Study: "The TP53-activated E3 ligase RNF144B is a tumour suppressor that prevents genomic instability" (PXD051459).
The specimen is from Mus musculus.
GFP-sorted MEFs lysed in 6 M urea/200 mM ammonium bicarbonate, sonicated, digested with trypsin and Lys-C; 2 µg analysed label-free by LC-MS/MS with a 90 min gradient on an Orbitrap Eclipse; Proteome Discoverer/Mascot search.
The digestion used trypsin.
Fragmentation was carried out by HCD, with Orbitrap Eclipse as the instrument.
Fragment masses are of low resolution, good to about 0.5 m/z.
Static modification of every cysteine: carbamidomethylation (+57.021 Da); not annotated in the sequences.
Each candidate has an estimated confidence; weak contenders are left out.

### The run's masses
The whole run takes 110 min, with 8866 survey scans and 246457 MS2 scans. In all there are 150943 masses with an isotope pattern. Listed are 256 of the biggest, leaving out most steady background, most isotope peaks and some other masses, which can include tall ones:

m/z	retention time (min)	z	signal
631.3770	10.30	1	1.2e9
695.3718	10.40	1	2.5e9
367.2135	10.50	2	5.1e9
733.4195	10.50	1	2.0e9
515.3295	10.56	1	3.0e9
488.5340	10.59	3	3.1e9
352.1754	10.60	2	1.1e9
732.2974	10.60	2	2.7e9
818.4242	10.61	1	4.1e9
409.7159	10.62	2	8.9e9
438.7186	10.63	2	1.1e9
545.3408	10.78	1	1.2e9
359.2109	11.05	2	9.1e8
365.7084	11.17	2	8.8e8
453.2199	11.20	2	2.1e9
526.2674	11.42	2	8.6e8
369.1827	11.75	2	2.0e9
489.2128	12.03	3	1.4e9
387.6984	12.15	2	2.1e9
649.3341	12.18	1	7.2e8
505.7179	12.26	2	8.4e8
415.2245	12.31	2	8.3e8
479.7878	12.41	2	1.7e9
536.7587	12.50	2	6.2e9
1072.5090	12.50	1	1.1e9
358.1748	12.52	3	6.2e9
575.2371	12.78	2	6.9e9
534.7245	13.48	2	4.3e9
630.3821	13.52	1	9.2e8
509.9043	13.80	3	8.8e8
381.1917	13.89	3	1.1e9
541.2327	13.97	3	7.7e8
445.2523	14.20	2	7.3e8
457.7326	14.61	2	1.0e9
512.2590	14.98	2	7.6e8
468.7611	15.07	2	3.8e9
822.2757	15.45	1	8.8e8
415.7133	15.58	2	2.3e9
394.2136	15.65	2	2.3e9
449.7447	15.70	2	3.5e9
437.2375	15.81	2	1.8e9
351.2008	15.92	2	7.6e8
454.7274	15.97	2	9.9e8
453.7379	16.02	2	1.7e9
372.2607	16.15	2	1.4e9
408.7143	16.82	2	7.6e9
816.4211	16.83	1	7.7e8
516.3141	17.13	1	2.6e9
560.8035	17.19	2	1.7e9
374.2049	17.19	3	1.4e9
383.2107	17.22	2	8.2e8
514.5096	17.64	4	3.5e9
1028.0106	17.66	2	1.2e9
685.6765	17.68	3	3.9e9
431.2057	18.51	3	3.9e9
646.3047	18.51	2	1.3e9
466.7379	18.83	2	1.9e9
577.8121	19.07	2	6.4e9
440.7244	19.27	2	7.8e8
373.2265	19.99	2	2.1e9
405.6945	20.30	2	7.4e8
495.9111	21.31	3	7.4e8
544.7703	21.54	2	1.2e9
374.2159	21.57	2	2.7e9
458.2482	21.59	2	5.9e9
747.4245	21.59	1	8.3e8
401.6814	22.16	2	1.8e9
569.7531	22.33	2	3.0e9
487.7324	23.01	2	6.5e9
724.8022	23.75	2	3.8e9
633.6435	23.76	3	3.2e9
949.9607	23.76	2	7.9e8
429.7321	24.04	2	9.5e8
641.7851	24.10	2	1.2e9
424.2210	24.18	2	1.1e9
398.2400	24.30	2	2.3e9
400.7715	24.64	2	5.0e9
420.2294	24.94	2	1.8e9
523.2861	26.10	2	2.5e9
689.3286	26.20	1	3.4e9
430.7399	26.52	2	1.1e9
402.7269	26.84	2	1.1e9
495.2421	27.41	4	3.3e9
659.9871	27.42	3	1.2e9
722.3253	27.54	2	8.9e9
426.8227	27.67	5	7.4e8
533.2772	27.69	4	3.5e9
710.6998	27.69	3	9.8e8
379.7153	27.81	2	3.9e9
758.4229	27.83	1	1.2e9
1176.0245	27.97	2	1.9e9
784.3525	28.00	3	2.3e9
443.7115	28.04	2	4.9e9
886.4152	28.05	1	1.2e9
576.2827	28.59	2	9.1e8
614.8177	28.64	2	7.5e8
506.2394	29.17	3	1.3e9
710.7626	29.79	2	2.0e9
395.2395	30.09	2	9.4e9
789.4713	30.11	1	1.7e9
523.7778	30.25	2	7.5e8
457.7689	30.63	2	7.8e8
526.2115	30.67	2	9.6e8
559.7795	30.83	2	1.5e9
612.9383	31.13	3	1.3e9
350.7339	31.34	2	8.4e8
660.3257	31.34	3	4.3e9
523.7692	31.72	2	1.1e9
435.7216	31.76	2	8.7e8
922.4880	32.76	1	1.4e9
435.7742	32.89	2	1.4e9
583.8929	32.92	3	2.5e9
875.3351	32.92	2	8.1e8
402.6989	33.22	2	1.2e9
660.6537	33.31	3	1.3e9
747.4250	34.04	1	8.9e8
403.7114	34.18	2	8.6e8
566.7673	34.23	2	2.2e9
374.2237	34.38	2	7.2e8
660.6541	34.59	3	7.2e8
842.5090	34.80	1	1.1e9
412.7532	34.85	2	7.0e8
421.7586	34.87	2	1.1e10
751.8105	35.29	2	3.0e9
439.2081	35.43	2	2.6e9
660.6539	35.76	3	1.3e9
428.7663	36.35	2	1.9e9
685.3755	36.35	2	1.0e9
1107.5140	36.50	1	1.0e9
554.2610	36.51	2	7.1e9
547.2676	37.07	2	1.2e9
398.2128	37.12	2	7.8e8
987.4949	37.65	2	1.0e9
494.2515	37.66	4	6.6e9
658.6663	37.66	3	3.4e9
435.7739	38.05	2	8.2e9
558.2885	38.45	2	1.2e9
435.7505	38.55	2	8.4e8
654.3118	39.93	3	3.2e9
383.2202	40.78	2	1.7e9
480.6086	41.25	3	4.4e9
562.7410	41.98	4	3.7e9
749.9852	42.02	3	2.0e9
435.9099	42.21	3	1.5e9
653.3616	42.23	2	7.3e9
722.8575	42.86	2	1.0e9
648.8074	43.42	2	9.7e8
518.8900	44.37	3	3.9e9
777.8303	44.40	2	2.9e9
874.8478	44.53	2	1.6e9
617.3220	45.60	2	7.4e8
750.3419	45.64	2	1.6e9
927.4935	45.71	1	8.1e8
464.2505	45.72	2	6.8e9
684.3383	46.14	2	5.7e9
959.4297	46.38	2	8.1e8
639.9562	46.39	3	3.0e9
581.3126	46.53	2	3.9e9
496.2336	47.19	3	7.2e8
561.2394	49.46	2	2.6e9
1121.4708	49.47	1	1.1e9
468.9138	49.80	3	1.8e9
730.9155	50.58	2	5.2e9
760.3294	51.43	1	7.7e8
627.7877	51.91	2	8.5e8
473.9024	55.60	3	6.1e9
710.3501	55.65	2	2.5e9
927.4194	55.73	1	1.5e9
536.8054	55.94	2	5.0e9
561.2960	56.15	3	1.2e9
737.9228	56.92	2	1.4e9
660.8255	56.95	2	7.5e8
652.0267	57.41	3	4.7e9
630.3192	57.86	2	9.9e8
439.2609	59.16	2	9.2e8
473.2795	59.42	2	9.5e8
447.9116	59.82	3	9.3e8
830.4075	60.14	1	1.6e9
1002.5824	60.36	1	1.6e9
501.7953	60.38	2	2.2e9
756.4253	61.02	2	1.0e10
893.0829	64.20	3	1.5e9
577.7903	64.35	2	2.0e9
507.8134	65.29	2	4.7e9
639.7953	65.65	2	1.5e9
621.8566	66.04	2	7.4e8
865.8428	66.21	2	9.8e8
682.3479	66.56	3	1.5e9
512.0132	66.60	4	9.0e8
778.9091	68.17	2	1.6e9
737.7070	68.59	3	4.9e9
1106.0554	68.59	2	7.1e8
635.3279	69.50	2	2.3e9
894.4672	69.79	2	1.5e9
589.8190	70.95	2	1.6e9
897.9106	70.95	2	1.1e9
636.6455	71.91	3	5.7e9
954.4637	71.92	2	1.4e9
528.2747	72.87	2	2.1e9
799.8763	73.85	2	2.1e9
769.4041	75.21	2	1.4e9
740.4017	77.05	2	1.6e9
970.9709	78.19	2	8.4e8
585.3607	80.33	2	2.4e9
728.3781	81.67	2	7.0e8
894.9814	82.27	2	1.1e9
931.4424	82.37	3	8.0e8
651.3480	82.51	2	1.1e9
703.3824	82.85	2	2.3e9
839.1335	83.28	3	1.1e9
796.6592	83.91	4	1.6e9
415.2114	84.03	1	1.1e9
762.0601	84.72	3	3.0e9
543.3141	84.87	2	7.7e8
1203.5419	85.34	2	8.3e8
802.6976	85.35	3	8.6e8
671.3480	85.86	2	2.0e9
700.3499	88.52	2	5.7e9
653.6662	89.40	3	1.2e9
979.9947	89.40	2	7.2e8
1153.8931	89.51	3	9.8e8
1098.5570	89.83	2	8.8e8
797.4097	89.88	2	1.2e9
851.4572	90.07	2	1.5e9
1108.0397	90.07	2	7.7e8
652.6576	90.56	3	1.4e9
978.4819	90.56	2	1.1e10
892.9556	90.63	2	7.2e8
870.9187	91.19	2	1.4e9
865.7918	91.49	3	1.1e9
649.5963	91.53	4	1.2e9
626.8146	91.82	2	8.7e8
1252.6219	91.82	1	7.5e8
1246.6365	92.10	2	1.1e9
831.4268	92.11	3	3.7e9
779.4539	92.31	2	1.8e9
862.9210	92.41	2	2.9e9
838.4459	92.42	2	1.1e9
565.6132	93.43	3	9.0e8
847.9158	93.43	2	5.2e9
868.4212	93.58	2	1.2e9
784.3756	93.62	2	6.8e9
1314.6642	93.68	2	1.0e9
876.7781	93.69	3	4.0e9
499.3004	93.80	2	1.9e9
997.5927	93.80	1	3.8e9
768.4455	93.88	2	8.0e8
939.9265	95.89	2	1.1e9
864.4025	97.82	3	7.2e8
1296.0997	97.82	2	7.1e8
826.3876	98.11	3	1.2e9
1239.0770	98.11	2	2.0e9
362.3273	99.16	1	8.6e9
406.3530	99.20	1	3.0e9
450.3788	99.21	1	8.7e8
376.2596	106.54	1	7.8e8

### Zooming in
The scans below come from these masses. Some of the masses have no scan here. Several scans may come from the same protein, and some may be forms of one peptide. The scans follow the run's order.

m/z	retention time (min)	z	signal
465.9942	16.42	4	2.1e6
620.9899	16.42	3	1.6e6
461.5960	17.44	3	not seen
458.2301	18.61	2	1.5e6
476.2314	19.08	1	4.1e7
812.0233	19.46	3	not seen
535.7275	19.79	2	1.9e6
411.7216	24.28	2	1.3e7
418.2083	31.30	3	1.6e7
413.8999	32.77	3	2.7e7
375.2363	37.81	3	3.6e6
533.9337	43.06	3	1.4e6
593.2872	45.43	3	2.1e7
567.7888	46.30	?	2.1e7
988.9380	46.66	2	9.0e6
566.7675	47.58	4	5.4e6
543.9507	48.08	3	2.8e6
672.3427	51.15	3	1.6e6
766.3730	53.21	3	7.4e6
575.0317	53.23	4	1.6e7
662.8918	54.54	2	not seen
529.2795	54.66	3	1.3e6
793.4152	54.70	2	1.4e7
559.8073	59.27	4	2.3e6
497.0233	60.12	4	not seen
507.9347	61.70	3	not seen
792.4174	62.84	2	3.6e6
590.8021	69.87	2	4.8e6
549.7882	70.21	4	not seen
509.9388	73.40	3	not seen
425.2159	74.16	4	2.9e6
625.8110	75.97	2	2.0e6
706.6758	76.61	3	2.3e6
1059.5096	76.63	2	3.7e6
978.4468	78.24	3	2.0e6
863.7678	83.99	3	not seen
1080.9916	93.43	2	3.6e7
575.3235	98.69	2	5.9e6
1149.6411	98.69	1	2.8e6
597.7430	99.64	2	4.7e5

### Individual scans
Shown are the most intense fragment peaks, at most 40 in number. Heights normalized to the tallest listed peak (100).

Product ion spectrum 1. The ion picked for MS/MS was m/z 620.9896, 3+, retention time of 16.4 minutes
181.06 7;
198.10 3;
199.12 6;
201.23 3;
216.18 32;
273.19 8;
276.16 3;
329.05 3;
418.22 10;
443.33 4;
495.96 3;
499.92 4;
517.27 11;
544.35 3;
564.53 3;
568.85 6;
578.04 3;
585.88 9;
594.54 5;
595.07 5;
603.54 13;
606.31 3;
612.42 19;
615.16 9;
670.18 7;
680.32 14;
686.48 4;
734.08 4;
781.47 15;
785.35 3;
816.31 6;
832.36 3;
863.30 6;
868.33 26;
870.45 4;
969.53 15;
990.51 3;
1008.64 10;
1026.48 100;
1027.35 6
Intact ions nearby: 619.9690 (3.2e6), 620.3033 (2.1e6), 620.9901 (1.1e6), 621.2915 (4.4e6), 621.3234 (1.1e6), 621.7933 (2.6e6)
What each peak is:
276.16 → y2
863.30 → y7
603.54 → y10++
870.45 → b7
499.92 → b8++
564.53 → b9++
686.48 → b11++
615.16 → parent-H2O+++
Plausible peptides:
1. RKIEEVDKEDEITEK 90%

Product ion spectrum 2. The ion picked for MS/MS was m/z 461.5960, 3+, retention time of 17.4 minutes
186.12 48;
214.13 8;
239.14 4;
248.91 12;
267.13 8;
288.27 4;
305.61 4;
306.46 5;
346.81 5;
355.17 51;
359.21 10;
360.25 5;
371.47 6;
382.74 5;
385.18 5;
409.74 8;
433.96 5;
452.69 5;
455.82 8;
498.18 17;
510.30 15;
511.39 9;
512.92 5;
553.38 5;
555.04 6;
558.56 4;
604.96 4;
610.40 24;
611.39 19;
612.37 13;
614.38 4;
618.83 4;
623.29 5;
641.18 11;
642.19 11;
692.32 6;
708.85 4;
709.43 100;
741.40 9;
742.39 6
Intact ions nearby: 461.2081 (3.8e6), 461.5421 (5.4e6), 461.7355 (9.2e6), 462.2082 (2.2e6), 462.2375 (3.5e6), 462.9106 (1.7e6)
What each peak is:
288.27 → y2
355.17 → y6++
433.96 → y8++
498.18 → y9++
385.18 → b8++
Plausible peptides:
1. AVKSKTGPGEHLR picked at isotope +3 60%

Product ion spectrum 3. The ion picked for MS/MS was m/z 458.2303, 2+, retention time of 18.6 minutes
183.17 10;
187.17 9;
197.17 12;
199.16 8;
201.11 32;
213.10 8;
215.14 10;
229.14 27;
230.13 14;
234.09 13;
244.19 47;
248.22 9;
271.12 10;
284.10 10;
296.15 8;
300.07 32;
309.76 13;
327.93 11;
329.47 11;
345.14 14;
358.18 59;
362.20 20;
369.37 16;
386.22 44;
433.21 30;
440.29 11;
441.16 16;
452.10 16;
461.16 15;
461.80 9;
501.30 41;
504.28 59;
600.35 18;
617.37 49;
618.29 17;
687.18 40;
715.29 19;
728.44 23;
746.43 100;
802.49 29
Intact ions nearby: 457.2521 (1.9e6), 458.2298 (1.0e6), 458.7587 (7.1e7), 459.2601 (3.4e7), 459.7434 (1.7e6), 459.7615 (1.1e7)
What each peak is:
386.22 → y4
501.30 → y5
600.35 → y6
687.18 → y7
802.49 → y8
229.14 → b2
215.14 → y2-NH3
201.11 → a2
Plausible peptides:
1. LDSVDGPGR 99%

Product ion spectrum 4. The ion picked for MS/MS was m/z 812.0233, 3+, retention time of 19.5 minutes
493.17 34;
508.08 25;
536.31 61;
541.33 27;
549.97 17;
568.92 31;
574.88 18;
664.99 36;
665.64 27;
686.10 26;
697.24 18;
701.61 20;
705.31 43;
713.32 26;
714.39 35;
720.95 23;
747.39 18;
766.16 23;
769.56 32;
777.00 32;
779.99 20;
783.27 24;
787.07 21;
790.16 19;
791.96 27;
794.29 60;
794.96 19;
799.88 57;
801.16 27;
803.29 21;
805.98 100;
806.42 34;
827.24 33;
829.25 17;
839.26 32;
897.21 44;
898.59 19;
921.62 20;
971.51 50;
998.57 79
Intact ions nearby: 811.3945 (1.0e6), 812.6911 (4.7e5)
What each peak is:
493.17 → y4
897.21 → y8
783.27 → y21+++
769.56 → b14++
827.24 → b15++
971.51 → b18++
805.98 → parent-H2O+++
Plausible peptides:
1. SEDENTRPVAISHTDSSDASCR 90%

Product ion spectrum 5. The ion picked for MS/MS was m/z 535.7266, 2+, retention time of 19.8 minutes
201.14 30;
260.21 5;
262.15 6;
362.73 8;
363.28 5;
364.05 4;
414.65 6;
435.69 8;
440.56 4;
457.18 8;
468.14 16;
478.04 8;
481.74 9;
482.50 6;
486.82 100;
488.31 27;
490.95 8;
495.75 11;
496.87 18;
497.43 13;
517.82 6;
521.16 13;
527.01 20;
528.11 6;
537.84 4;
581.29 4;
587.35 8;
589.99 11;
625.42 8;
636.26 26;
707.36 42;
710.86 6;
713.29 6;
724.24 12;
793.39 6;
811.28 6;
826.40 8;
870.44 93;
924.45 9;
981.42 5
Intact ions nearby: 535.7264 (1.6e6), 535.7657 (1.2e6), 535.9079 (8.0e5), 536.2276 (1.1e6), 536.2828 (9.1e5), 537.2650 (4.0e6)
What each peak is:
262.15 → y2
521.16 → y4
636.26 → y5
707.36 → y6
870.44 → y7
435.69 → y7++
201.14 → b2
924.45 → b8
981.42 → y8-H2O
527.01 → parent-H2O++
Plausible peptides:
1. AEYADCVDK 99%

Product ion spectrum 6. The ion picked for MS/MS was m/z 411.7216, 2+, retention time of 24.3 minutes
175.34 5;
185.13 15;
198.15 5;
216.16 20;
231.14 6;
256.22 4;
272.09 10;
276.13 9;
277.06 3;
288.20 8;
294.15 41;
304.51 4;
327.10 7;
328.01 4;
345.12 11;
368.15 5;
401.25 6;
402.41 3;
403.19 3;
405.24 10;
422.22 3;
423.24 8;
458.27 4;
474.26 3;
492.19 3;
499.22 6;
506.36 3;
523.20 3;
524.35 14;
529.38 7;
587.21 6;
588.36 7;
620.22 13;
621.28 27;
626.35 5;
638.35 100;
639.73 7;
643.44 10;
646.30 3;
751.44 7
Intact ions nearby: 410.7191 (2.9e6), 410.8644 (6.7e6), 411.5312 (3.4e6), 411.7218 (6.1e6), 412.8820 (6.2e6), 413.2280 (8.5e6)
What each peak is:
294.15 → y2
422.22 → y3
638.35 → y5
751.44 → y6
185.13 → b2
401.25 → b4
529.38 → b5
276.13 → y2-H2O
405.24 → y3-NH3
506.36 → y4-NH3
621.28 → y5-NH3
272.09 → a3
Plausible peptides:
1. ALDTQFK 99%

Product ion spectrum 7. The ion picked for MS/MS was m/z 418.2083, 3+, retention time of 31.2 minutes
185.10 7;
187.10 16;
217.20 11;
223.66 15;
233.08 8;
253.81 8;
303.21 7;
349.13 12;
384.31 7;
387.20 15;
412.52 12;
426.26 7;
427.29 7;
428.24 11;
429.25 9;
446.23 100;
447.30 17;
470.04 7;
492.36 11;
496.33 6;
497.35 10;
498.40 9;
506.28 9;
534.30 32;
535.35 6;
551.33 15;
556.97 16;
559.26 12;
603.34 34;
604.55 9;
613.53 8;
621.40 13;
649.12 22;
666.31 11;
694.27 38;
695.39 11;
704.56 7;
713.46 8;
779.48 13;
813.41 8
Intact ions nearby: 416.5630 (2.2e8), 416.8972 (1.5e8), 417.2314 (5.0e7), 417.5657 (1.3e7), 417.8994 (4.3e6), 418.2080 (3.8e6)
What each peak is:
349.13 → y3
446.23 → y4
223.66 → y4++
559.26 → y5
387.20 → b3
534.30 → b4
694.27 → b5
496.33 → b8++
428.24 → y4-H2O
506.28 → a4
412.52 → parent-H2O+++
447.30 → y4 M+1
535.35 → b4 M+1
695.39 → b5 M+1
Plausible peptides:
1. RETFCLPSSR 99%

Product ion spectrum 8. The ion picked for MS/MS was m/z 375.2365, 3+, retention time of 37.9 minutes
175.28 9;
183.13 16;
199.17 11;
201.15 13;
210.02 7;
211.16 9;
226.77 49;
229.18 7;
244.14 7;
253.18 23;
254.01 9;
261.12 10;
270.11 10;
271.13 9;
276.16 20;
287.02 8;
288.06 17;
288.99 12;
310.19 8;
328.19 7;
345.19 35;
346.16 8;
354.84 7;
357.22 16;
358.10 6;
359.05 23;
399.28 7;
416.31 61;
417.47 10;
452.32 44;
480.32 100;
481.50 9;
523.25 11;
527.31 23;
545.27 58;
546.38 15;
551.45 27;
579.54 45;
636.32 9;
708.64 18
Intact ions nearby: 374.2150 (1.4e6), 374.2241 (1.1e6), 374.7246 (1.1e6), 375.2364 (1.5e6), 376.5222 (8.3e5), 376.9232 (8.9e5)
What each peak is:
288.06 → y2
345.19 → y3
416.31 → y4
545.27 → y5
270.11 → b2
480.32 → b4
579.54 → b5
354.84 → b6++
328.19 → y3-NH3
399.28 → y4-NH3
253.18 → b2-NH3
417.47 → y4 M+1
481.50 → b4 M+1
546.38 → y5 M+1
Plausible peptides:
1. LRPLVEAGLR 99%

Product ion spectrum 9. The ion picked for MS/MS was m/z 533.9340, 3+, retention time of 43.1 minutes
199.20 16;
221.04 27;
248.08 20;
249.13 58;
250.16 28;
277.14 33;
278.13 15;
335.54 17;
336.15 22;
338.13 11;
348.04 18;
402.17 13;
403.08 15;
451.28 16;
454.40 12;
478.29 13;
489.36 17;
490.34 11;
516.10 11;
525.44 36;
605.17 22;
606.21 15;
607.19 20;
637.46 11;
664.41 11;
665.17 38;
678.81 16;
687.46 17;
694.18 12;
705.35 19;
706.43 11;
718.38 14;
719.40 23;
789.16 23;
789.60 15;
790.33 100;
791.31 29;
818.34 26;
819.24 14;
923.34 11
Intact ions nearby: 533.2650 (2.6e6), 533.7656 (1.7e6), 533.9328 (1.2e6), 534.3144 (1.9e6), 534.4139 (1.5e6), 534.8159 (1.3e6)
What each peak is:
248.08 → y2
478.29 → y4
607.19 → y5
694.18 → y6
923.34 → y8
687.46 → y12++
451.28 → b4
718.38 → b13-H2O++
199.20 → a2
Plausible peptides:
1. LLSHILDNSEDDTK 99%

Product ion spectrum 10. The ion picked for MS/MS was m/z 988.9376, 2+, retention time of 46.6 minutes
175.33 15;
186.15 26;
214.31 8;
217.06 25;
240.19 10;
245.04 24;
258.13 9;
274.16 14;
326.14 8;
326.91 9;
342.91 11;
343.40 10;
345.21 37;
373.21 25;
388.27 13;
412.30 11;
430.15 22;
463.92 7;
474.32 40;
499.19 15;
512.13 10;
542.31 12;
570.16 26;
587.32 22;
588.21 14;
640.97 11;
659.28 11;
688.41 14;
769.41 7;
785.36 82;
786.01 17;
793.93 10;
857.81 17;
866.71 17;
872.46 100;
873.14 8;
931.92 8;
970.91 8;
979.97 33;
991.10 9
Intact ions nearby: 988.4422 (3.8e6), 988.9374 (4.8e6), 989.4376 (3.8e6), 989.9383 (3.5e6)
What each peak is:
274.16 → y2
345.21 → y3
474.32 → y4
587.32 → y5
688.41 → y6
785.36 → y7
872.46 → y8
245.04 → b2
373.21 → b3
430.15 → b4
588.21 → b6
659.28 → b7
499.19 → b5-H2O
570.16 → b6-H2O
217.06 → a2
979.97 → parent-H2O++
Plausible peptides:
1. DEQGSAADSEDSPTIEAVR 99%

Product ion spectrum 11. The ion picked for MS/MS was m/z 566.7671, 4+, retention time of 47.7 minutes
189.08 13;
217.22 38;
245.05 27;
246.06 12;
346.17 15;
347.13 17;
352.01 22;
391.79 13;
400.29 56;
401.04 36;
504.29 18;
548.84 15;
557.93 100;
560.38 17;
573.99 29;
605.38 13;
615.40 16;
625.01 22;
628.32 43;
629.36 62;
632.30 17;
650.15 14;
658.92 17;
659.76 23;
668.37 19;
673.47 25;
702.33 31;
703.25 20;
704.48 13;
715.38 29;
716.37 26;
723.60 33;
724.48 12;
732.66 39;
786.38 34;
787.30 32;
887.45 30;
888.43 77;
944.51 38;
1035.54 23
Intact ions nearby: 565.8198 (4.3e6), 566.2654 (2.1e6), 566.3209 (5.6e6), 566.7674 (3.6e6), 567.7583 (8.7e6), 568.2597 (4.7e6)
What each peak is: -
Plausible peptides: unknown

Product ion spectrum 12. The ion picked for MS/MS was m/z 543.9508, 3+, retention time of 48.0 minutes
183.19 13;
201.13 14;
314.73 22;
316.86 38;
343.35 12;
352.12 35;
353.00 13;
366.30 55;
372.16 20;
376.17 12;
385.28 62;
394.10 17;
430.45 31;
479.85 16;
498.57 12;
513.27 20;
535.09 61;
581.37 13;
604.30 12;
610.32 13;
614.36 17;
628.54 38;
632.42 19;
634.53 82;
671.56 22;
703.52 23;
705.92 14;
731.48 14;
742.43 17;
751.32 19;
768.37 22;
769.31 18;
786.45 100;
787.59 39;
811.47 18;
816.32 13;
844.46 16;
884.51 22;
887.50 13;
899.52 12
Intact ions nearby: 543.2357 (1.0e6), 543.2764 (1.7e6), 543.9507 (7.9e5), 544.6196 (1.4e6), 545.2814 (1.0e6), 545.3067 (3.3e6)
What each peak is:
385.28 → y3
513.27 → y4
614.36 → y5
786.45 → y7
394.10 → y7++
899.52 → y8
372.16 → b3
731.48 → b6
366.30 → b6++
844.46 → b7
768.37 → y7-H2O
787.59 → y7 M+1
Plausible peptides:
1. AYHYVPLN(deam)GTQPIR 98%

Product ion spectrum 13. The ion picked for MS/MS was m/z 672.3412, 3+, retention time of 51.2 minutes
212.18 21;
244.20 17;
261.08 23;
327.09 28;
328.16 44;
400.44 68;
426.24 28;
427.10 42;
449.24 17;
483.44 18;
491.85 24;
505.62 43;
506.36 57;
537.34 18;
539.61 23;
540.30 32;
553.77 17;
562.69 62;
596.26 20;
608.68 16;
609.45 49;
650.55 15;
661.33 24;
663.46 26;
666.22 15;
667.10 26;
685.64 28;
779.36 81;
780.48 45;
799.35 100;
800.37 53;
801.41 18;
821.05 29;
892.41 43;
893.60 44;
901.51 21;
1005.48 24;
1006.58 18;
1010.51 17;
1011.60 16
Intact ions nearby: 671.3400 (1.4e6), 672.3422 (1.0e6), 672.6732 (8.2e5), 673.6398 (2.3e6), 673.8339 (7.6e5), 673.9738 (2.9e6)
What each peak is:
261.08 → y2
537.34 → y4
779.36 → y6
892.41 → y7
1005.48 → y8
608.68 → y10++
799.35 → b6
400.44 → b6++
1010.51 → b8
505.62 → b8++
562.69 → b9++
553.77 → b9-NH3++ or b9-H2O++
780.48 → y6 M+1
800.37 → b6 M+1
1006.58 → y8 M+1
Plausible peptides:
1. HRYEVNPNLINQFENK 90%

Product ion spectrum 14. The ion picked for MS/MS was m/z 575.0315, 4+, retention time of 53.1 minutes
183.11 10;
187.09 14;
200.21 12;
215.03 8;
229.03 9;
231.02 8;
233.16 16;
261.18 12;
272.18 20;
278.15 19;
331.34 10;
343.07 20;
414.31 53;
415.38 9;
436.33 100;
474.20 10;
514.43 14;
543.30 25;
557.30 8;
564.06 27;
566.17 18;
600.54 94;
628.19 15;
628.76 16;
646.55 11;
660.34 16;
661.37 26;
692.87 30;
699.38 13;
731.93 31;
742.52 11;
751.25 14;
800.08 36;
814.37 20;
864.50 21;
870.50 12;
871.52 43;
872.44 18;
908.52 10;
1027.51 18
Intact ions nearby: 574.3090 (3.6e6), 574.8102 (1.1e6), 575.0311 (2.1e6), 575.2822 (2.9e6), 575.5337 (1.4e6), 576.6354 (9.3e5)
What each peak is:
272.18 → y2
343.07 → y3
414.31 → y4
543.30 → y5
600.54 → y6
699.38 → y7
814.37 → y8
751.25 → b7
864.50 → b8
1027.51 → b9
514.43 → b9++
564.06 → b10++
628.19 → b11++
692.87 → b12++
742.52 → b13++
800.08 → b14++
415.38 → y4 M+1
Plausible peptides:
1. KHPDADSLYVEEVDVGEAAPR 99%

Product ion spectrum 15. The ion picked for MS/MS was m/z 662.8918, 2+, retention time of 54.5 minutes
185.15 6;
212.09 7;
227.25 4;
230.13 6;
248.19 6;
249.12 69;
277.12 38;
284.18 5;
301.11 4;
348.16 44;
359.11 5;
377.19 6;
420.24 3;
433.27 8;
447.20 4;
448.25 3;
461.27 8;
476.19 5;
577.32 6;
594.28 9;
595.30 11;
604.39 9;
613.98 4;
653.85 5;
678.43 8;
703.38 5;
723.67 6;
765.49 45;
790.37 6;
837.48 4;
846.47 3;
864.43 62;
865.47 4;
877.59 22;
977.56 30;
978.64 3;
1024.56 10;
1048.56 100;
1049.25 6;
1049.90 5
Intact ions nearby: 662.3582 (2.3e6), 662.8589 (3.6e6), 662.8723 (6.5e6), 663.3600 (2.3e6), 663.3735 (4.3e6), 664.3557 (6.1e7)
What each peak is:
248.19 → y2
448.25 → y4
595.30 → y5
864.43 → y7
977.56 → y8
348.16 → b3
461.27 → b4
877.59 → b7
230.13 → y2-H2O
577.32 → y5-H2O
846.47 → y7-H2O
433.27 → a4
653.85 → parent-H2O++
865.47 → y7 M+1
978.64 → y8 M+1
Plausible peptides:
1. IPHIRLM(ox)LSTK 99%

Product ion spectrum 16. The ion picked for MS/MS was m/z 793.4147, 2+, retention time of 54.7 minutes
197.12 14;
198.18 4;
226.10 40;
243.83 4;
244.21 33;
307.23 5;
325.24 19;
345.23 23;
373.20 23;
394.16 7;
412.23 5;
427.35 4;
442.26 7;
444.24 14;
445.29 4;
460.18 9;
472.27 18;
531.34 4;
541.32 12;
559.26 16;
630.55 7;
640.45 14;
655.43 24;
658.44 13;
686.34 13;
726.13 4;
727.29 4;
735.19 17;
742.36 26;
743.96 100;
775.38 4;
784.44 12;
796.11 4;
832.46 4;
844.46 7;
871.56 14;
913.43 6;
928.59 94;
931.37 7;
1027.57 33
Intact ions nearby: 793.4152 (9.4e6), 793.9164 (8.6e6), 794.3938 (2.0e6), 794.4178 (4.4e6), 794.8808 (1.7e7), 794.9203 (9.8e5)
What each peak is:
244.21 → y2
345.23 → y3
444.24 → y4
655.43 → y7
742.36 → y8
871.56 → y9
928.59 → y10
1027.57 → y11
743.96 → y15++
197.12 → b2
325.24 → b3
472.27 → b4
559.26 → b5
658.44 → b6
844.46 → b8
931.37 → b9
226.10 → y2-H2O
686.34 → y14-H2O++
307.23 → b3-H2O
640.45 → b6-H2O
913.43 → b9-H2O
531.34 → a5
541.32 → b5-H2O or y6-NH3
784.44 → parent-H2O++
445.29 → y4 M+1
Plausible peptides:
1. VPQFSVGESPGGVTPK 99%

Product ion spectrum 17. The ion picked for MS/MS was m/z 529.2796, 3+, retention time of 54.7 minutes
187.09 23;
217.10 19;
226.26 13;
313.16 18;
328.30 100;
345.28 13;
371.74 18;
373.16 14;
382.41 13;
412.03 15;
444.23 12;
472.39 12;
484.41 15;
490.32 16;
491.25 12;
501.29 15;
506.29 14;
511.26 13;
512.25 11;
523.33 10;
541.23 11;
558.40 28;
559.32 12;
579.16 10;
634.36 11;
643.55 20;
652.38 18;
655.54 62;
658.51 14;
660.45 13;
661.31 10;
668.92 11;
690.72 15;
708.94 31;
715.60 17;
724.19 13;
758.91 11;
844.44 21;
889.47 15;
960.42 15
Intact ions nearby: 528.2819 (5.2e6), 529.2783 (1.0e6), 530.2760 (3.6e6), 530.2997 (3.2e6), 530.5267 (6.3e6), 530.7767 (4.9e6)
The same neutral mass as scan 16, at another charge and at about the same time. Shared peaks include that scan's b4, b6, b8, y3, y4 and y7.
What each peak is:
345.28 → y3
444.23 → y4
501.29 → y5
558.40 → y6
655.54 → y7
371.74 → y8++
472.39 → b4
658.51 → b6
715.60 → b7
844.44 → b8
226.26 → y2-H2O
484.41 → y5-NH3
328.30 → y7++ or y3-NH3
Plausible peptides:
1. VPQFSVGESPGGVTPK 99%

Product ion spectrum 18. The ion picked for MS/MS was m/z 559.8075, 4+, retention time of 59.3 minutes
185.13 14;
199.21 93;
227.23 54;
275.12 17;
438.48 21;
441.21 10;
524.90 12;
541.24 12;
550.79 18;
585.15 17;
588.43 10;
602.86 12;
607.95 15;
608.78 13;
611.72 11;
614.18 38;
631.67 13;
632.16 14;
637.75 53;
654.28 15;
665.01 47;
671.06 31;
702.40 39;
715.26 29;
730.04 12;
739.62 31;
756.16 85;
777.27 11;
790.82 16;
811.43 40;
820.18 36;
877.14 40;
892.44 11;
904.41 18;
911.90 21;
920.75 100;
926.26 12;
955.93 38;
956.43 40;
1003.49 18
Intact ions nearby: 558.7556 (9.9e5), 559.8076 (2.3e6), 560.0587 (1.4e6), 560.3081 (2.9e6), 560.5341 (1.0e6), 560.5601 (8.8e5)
What each peak is:
438.48 → y4
654.28 → y6
904.41 → y8
1003.49 → y9
756.16 → y14++
820.18 → y15++
877.14 → y16++
585.15 → y16+++
920.75 → y17++
614.18 → y17+++
956.43 → y18++
637.75 → y18+++
671.06 → y19+++
227.23 → b2
199.21 → a2
Plausible peptides:
1. LLVASNQGSLHIVHLSEGSFK 99%

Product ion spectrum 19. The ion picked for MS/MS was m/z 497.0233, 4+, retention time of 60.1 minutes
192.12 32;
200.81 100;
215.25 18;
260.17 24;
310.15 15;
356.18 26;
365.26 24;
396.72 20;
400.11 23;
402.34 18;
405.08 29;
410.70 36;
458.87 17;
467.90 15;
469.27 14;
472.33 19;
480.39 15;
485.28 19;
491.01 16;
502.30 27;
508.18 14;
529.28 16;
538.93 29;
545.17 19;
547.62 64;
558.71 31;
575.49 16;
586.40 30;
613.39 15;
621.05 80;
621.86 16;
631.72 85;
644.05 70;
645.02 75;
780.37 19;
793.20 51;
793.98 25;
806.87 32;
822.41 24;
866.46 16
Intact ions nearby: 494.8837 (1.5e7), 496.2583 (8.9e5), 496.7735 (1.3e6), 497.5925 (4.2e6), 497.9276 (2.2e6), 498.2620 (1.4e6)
What each peak is:
260.17 → y2
502.30 → y4
793.20 → y13++
529.28 → y13+++
400.11 → b3
200.81 → b3++
410.70 → b7++
547.62 → b9++
621.05 → b10++
806.87 → b13++
356.18 → y3-NH3
485.28 → y4-NH3
469.27 → a4
Plausible peptides:
1. KRDPVSHICFIEEIIK picked at isotope +1 99%

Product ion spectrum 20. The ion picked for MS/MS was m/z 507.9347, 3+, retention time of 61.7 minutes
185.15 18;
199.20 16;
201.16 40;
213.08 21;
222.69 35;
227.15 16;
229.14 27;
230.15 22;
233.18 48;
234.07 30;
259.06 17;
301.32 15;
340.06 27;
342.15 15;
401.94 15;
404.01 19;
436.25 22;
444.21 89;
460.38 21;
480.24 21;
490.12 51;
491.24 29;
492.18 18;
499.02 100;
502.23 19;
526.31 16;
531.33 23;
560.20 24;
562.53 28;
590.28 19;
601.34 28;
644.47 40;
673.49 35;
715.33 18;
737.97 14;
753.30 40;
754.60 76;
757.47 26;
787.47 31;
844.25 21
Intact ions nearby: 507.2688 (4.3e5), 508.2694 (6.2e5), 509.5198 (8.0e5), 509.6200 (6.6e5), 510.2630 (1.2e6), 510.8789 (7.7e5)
What each peak is:
444.21 → y4
222.69 → y4++
401.94 → y8++
499.02 → y10++
229.14 → b2
342.15 → b3
526.31 → b5
490.12 → b10++
201.16 → a2
502.23 → parent-H2O+++
Plausible peptides:
1. VEILAPPN(deam)GSVPGDR 50%

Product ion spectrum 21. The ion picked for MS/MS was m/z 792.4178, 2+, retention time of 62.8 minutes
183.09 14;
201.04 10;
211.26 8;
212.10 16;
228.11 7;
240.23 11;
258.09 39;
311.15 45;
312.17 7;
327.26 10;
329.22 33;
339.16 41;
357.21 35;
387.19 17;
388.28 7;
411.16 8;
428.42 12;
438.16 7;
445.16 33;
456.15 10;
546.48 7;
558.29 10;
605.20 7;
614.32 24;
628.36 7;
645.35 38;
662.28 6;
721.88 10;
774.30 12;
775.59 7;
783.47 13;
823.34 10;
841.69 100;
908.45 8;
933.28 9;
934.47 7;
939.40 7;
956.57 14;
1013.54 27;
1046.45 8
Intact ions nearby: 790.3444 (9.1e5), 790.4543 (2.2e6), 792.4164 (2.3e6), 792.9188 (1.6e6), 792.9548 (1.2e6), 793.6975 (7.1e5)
What each peak is:
445.16 → y4
558.29 → y5
645.35 → y6
841.69 → y8
956.57 → y9
1013.54 → y10
614.32 → y12++
201.04 → b2
258.09 → b3
357.21 → b4
456.15 → b5
605.20 → y12-H2O++
183.09 → b2-H2O
240.23 → b3-H2O
339.16 → b4-H2O
438.16 → b5-H2O
823.34 → b9-NH3
329.22 → a4
428.42 → a5 or y4-NH3
783.47 → parent-H2O++
Plausible peptides:
1. EAGVVN(deam)GDPVSLGIQK 98%

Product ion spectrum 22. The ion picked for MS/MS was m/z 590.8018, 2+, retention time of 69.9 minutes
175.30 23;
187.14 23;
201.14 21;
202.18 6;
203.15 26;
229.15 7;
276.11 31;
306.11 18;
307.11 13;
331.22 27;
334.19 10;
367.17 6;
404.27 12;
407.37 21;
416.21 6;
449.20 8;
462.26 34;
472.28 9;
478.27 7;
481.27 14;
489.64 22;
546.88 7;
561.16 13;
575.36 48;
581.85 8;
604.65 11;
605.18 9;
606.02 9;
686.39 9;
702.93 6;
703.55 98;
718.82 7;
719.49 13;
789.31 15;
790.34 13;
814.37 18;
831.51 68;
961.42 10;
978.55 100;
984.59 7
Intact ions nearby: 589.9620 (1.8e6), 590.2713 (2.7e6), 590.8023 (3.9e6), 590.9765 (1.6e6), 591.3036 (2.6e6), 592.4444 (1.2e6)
What each peak is:
175.30 → y1
331.22 → y3
462.26 → y4
575.36 → y5
703.55 → y6
831.51 → y7
416.21 → y7++
978.55 → y8
203.15 → b2
478.27 → b4
719.49 → b6
686.39 → y6-NH3
581.85 → parent-H2O++
Plausible peptides:
1. AMFQQLMGVR 99%

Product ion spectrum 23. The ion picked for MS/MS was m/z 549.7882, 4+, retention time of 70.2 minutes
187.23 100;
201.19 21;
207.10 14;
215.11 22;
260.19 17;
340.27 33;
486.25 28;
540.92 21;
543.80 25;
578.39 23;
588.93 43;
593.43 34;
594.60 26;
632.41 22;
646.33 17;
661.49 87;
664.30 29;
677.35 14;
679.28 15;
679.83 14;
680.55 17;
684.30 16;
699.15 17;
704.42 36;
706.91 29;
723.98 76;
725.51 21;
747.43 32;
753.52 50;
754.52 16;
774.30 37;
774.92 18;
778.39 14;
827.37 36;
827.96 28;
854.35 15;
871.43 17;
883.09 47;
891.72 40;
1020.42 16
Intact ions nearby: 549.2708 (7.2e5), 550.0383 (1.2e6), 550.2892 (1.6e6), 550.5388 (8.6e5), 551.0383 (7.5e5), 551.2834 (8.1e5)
What each peak is:
260.19 → y2
486.25 → y4
646.33 → y5
747.43 → y6
1020.42 → y8
704.42 → y11++
827.37 → y13++
891.72 → y14++
632.41 → y15+++
661.49 → y16+++
699.15 → y17+++
215.11 → b2
588.93 → b10++
725.51 → b12++
684.30 → b17+++
187.23 → a2
Plausible peptides:
1. TLSLQFVHHICLTCPEIK 99%

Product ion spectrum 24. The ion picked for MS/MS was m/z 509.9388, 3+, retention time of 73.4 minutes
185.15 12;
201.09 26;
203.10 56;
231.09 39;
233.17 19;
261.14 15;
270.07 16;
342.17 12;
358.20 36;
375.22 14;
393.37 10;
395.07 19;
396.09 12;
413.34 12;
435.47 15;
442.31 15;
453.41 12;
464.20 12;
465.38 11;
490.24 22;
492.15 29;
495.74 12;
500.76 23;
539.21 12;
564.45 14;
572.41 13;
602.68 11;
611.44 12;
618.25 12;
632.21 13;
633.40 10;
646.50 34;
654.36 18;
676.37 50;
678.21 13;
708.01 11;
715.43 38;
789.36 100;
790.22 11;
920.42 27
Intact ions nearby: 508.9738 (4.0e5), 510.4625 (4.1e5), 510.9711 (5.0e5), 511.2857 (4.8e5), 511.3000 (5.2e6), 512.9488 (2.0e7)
What each peak is:
490.24 → y4
618.25 → y5
715.43 → y6
358.20 → y6++
564.45 → y10++
708.01 → y13++
201.09 → b2
611.44 → b6
Plausible peptides:
1. LSSLPLMAPQSMPR 99%

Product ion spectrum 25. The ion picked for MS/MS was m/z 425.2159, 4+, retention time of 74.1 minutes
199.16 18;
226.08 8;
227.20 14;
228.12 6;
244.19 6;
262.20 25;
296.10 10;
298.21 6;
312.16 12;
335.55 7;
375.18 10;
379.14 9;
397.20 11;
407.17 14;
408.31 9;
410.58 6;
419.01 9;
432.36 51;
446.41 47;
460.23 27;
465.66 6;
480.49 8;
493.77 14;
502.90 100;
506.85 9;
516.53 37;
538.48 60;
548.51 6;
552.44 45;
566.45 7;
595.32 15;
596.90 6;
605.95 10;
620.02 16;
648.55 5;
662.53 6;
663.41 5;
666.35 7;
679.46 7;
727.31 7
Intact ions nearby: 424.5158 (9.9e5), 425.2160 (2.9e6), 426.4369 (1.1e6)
What each peak is:
262.20 → y2
666.35 → y5
605.95 → y12++
516.53 → b12++
596.90 → y12-H2O++
460.23 → a5
375.18 → y3 or b4
Plausible peptides:
1. SSSLLNGGSGGDYKLSR 60%

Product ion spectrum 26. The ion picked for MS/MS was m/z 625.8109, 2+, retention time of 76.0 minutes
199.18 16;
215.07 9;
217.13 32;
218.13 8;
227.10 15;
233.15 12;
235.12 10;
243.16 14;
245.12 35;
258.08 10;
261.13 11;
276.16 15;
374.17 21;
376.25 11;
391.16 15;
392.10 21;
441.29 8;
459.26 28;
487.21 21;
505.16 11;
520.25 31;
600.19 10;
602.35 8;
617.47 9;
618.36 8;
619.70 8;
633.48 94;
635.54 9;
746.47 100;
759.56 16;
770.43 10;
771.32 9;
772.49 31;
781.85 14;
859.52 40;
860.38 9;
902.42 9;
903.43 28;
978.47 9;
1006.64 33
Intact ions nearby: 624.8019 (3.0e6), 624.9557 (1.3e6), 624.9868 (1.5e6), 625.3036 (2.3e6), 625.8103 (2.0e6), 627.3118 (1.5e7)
What each peak is:
276.16 → y2
391.16 → y3
520.25 → y4
633.48 → y5
746.47 → y6
859.52 → y7
1006.64 → y8
245.12 → b2
392.10 → b3
505.16 → b4
618.36 → b5
258.08 → y2-H2O
227.10 → b2-H2O
487.21 → b4-H2O
217.13 → a2
374.17 → b3-H2O or y3-NH3
Plausible peptides:
1. EDFLLLEDEK 99%

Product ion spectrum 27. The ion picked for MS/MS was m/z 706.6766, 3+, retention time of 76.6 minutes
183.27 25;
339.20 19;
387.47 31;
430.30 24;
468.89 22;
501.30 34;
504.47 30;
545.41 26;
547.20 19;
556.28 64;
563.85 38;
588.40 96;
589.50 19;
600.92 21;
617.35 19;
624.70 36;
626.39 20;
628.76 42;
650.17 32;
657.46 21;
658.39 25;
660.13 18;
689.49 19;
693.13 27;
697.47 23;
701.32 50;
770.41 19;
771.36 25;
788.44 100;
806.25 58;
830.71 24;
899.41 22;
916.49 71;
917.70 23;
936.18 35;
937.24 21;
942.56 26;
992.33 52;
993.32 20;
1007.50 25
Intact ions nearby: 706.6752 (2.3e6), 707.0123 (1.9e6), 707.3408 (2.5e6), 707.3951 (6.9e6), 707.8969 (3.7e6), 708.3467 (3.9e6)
What each peak is:
430.30 → y4
501.30 → y5
588.40 → y6
701.32 → y7
788.44 → y8
916.49 → y9
563.85 → y11++
547.20 → b5
806.25 → b8
992.33 → b10
545.41 → b11++
770.41 → y8-H2O
771.36 → y8-NH3
899.41 → y9-NH3
589.50 → y6 M+1
993.32 → b10 M+1
Plausible peptides:
1. VSCEASGDADPLQSLSAGVVR 90%

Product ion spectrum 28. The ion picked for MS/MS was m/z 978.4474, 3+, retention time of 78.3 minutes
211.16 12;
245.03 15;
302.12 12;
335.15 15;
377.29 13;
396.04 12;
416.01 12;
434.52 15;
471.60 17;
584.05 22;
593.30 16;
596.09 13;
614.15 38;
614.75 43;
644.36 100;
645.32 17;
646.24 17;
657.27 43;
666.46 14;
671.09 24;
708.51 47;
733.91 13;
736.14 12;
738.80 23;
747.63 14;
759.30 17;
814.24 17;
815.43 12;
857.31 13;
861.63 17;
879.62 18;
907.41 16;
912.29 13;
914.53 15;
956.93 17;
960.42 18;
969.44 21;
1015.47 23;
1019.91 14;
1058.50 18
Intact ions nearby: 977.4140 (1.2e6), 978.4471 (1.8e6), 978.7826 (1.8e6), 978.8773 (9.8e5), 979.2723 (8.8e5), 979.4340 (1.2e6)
What each peak is:
335.15 → y2
644.36 → y5
759.30 → y6
1015.47 → y8
614.75 → y10++
671.09 → y11++
396.04 → b3
596.09 → b5
814.24 → b7
1058.50 → b9
666.46 → b12++
960.42 → b17++
657.27 → b12-H2O++
738.80 → b13-H2O++
645.32 → y5 M+1
Plausible peptides:
1. EEHVTAFEDEGSYVIPDQQDPLVCR 99%

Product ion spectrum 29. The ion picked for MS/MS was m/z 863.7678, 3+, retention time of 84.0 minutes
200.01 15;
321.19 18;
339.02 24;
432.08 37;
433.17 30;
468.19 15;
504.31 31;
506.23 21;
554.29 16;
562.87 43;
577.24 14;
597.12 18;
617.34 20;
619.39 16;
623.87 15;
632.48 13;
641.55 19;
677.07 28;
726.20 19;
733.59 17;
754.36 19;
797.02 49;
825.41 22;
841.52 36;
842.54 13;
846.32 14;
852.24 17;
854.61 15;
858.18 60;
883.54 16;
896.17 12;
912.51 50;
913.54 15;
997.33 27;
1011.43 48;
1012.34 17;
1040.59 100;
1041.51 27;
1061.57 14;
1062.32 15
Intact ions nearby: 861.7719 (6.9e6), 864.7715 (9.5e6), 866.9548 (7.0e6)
What each peak is:
504.31 → y4
617.34 → y5
754.36 → y6
841.52 → y7
912.51 → y8
1040.59 → y9
577.24 → y10++
641.55 → y11++
677.07 → y12++
733.59 → y13++
997.33 → y18++
1061.57 → y19++
797.02 → y21+++
339.02 → b3
468.19 → b4
597.12 → b5
726.20 → b6
825.41 → b7
1011.43 → b9
506.23 → b9++
562.87 → b10++
619.39 → b11++
632.48 → y11-H2O++
321.19 → b3-H2O
858.18 → parent-H2O+++
842.54 → y7 M+1
913.54 → y8 M+1
1012.34 → b9 M+1
1041.51 → y9 M+1
Plausible peptides:
1. SNHEEEVADLLAQIQASHITVER 99%

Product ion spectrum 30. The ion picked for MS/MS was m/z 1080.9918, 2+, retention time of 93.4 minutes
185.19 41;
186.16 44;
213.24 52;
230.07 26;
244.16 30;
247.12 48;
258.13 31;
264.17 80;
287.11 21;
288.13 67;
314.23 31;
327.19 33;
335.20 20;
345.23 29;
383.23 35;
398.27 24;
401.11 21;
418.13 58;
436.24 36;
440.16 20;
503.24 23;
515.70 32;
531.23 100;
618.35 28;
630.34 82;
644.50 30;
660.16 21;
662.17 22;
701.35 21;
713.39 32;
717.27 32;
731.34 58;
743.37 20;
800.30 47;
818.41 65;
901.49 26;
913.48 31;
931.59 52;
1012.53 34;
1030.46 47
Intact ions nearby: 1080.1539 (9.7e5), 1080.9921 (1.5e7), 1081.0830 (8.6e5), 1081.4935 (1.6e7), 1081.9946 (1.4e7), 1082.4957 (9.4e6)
What each peak is:
264.17 → y2
335.20 → y3
436.24 → y4
1030.46 → y9
213.24 → b2
314.23 → b3
818.41 → b7
931.59 → b8
383.23 → b4-H2O
800.30 → b7-H2O
913.48 → b8-H2O
1012.53 → b9-H2O
185.19 → a2
630.34 → a6
Plausible peptides:
1. LVTSPCCIVTSTYGWTANM 98%

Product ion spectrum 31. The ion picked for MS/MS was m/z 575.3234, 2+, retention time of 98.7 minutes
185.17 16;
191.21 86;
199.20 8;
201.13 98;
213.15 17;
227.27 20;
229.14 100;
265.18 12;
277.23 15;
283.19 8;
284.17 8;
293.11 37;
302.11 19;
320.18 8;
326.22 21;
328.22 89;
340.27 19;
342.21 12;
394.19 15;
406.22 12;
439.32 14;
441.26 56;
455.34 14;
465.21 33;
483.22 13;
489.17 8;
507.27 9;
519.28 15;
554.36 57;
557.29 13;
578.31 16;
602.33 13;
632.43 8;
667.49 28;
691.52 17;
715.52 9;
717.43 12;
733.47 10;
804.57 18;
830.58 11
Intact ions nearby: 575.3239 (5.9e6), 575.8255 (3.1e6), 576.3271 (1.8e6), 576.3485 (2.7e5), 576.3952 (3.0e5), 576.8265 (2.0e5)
What each peak is:
191.21 → y2
320.18 → y3
483.22 → y4
229.14 → b2
328.22 → b3
441.26 → b4
554.36 → b5
667.49 → b6
830.58 → b7
302.11 → y3-H2O
465.21 → y4-H2O
578.31 → y5-H2O
201.13 → a2
Plausible peptides:
1. DLVILLYETA 99%

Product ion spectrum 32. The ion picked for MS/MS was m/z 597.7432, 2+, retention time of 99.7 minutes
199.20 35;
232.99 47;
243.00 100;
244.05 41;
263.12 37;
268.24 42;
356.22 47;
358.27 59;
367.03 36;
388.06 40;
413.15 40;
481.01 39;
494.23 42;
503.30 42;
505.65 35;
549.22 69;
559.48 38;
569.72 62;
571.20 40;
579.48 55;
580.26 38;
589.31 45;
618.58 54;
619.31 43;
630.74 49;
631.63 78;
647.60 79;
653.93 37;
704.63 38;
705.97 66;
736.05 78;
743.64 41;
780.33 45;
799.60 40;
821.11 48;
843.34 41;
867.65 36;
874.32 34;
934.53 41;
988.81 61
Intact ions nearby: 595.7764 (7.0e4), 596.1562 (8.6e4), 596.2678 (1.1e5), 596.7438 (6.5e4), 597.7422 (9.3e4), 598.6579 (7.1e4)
What each peak is:
705.97 → y6
821.11 → y7
Plausible peptides:
1. QDEDEDDSLK picked at isotope +1 35%

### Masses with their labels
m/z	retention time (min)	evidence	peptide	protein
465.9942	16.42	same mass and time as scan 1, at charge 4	RKIEEVDKEDEITEK	Nop58
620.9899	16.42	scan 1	RKIEEVDKEDEITEK	Nop58
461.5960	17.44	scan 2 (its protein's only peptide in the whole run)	AVKSKTGPGEHLR picked at isotope +3 (uncertain)	Thbs4, if the peptide is right (rests on one peptide)
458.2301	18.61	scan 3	LDSVDGPGR	Tns3
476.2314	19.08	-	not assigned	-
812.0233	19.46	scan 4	SEDENTRPVAISHTDSSDASCR	Nfx1
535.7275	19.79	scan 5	AEYADCVDK	Nup188
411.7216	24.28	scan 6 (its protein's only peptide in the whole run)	ALDTQFK	Smco1 (rests on one peptide)
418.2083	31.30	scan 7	RETFCLPSSR	Gtse1
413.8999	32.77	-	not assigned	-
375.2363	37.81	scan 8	LRPLVEAGLR	Alad
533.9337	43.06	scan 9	LLSHILDNSEDDTK	Psme4
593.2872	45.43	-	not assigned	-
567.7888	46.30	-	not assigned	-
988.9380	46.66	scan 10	DEQGSAADSEDSPTIEAVR	Alad
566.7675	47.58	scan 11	not assigned	-
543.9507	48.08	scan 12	AYHYVPLN(deam)GTQPIR	Fam221a
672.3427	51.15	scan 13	HRYEVNPNLINQFENK	Ctps2
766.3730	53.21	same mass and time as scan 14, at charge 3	KHPDADSLYVEEVDVGEAAPR	Aimp1
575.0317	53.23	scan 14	KHPDADSLYVEEVDVGEAAPR	Aimp1
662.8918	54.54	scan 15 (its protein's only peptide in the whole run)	IPHIRLM(ox)LSTK	Fndc11 (rests on one peptide)
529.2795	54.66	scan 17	VPQFSVGESPGGVTPK	Gtse1
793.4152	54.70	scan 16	VPQFSVGESPGGVTPK	Gtse1
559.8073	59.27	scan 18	LLVASNQGSLHIVHLSEGSFK	Utp4
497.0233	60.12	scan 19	KRDPVSHICFIEEIIK picked at isotope +1	Cog5
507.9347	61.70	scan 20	VEILAPPN(deam)GSVPGDR (only a guess)	Aimp1, if the peptide is right
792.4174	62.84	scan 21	EAGVVN(deam)GDPVSLGIQK	Custos
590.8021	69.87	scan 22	AMFQQLMGVR	Pola2
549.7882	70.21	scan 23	TLSLQFVHHICLTCPEIK	Ecpas
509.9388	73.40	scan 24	LSSLPLMAPQSMPR	Gtse1
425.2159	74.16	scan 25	SSSLLNGGSGGDYKLSR (uncertain)	Nefm, if the peptide is right
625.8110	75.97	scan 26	EDFLLLEDEK	Gtse1
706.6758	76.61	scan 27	VSCEASGDADPLQSLSAGVVR	Gon7
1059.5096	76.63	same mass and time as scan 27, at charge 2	VSCEASGDADPLQSLSAGVVR	Gon7
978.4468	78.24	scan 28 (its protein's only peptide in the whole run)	EEHVTAFEDEGSYVIPDQQDPLVCR	Fryl (rests on one peptide)
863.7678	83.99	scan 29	SNHEEEVADLLAQIQASHITVER	Nefm
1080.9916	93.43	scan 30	LVTSPCCIVTSTYGWTANM	Hsp90aa1
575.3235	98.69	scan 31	DLVILLYETA	Hsp90aa1
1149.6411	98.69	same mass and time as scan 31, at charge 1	DLVILLYETA	Hsp90aa1
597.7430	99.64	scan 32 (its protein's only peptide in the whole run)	QDEDEDDSLK picked at isotope +1 (only a guess)	Fryl, if the peptide is right (rests on one peptide)

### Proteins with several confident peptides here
- Scans 7, 16, 17, 24 and 26: 4 peptides of G2 and S phase-expressed protein 1 (Gtse1, Q8R080). These scans cover residues 8-17, 145-154, 452-467 and 524-537 of its 741 residues.
- Scans 8 and 10: 2 peptides of Delta-aminolevulinic acid dehydratase (Alad, P10518). These scans cover residues 65-74 and 88-106 of its 330 residues.
- Scans 30 and 31: 2 peptides of Heat shock protein HSP 90-alpha (Hsp90aa1, P07901). These scans cover residues 593-611 and 662-671 of its 733 residues.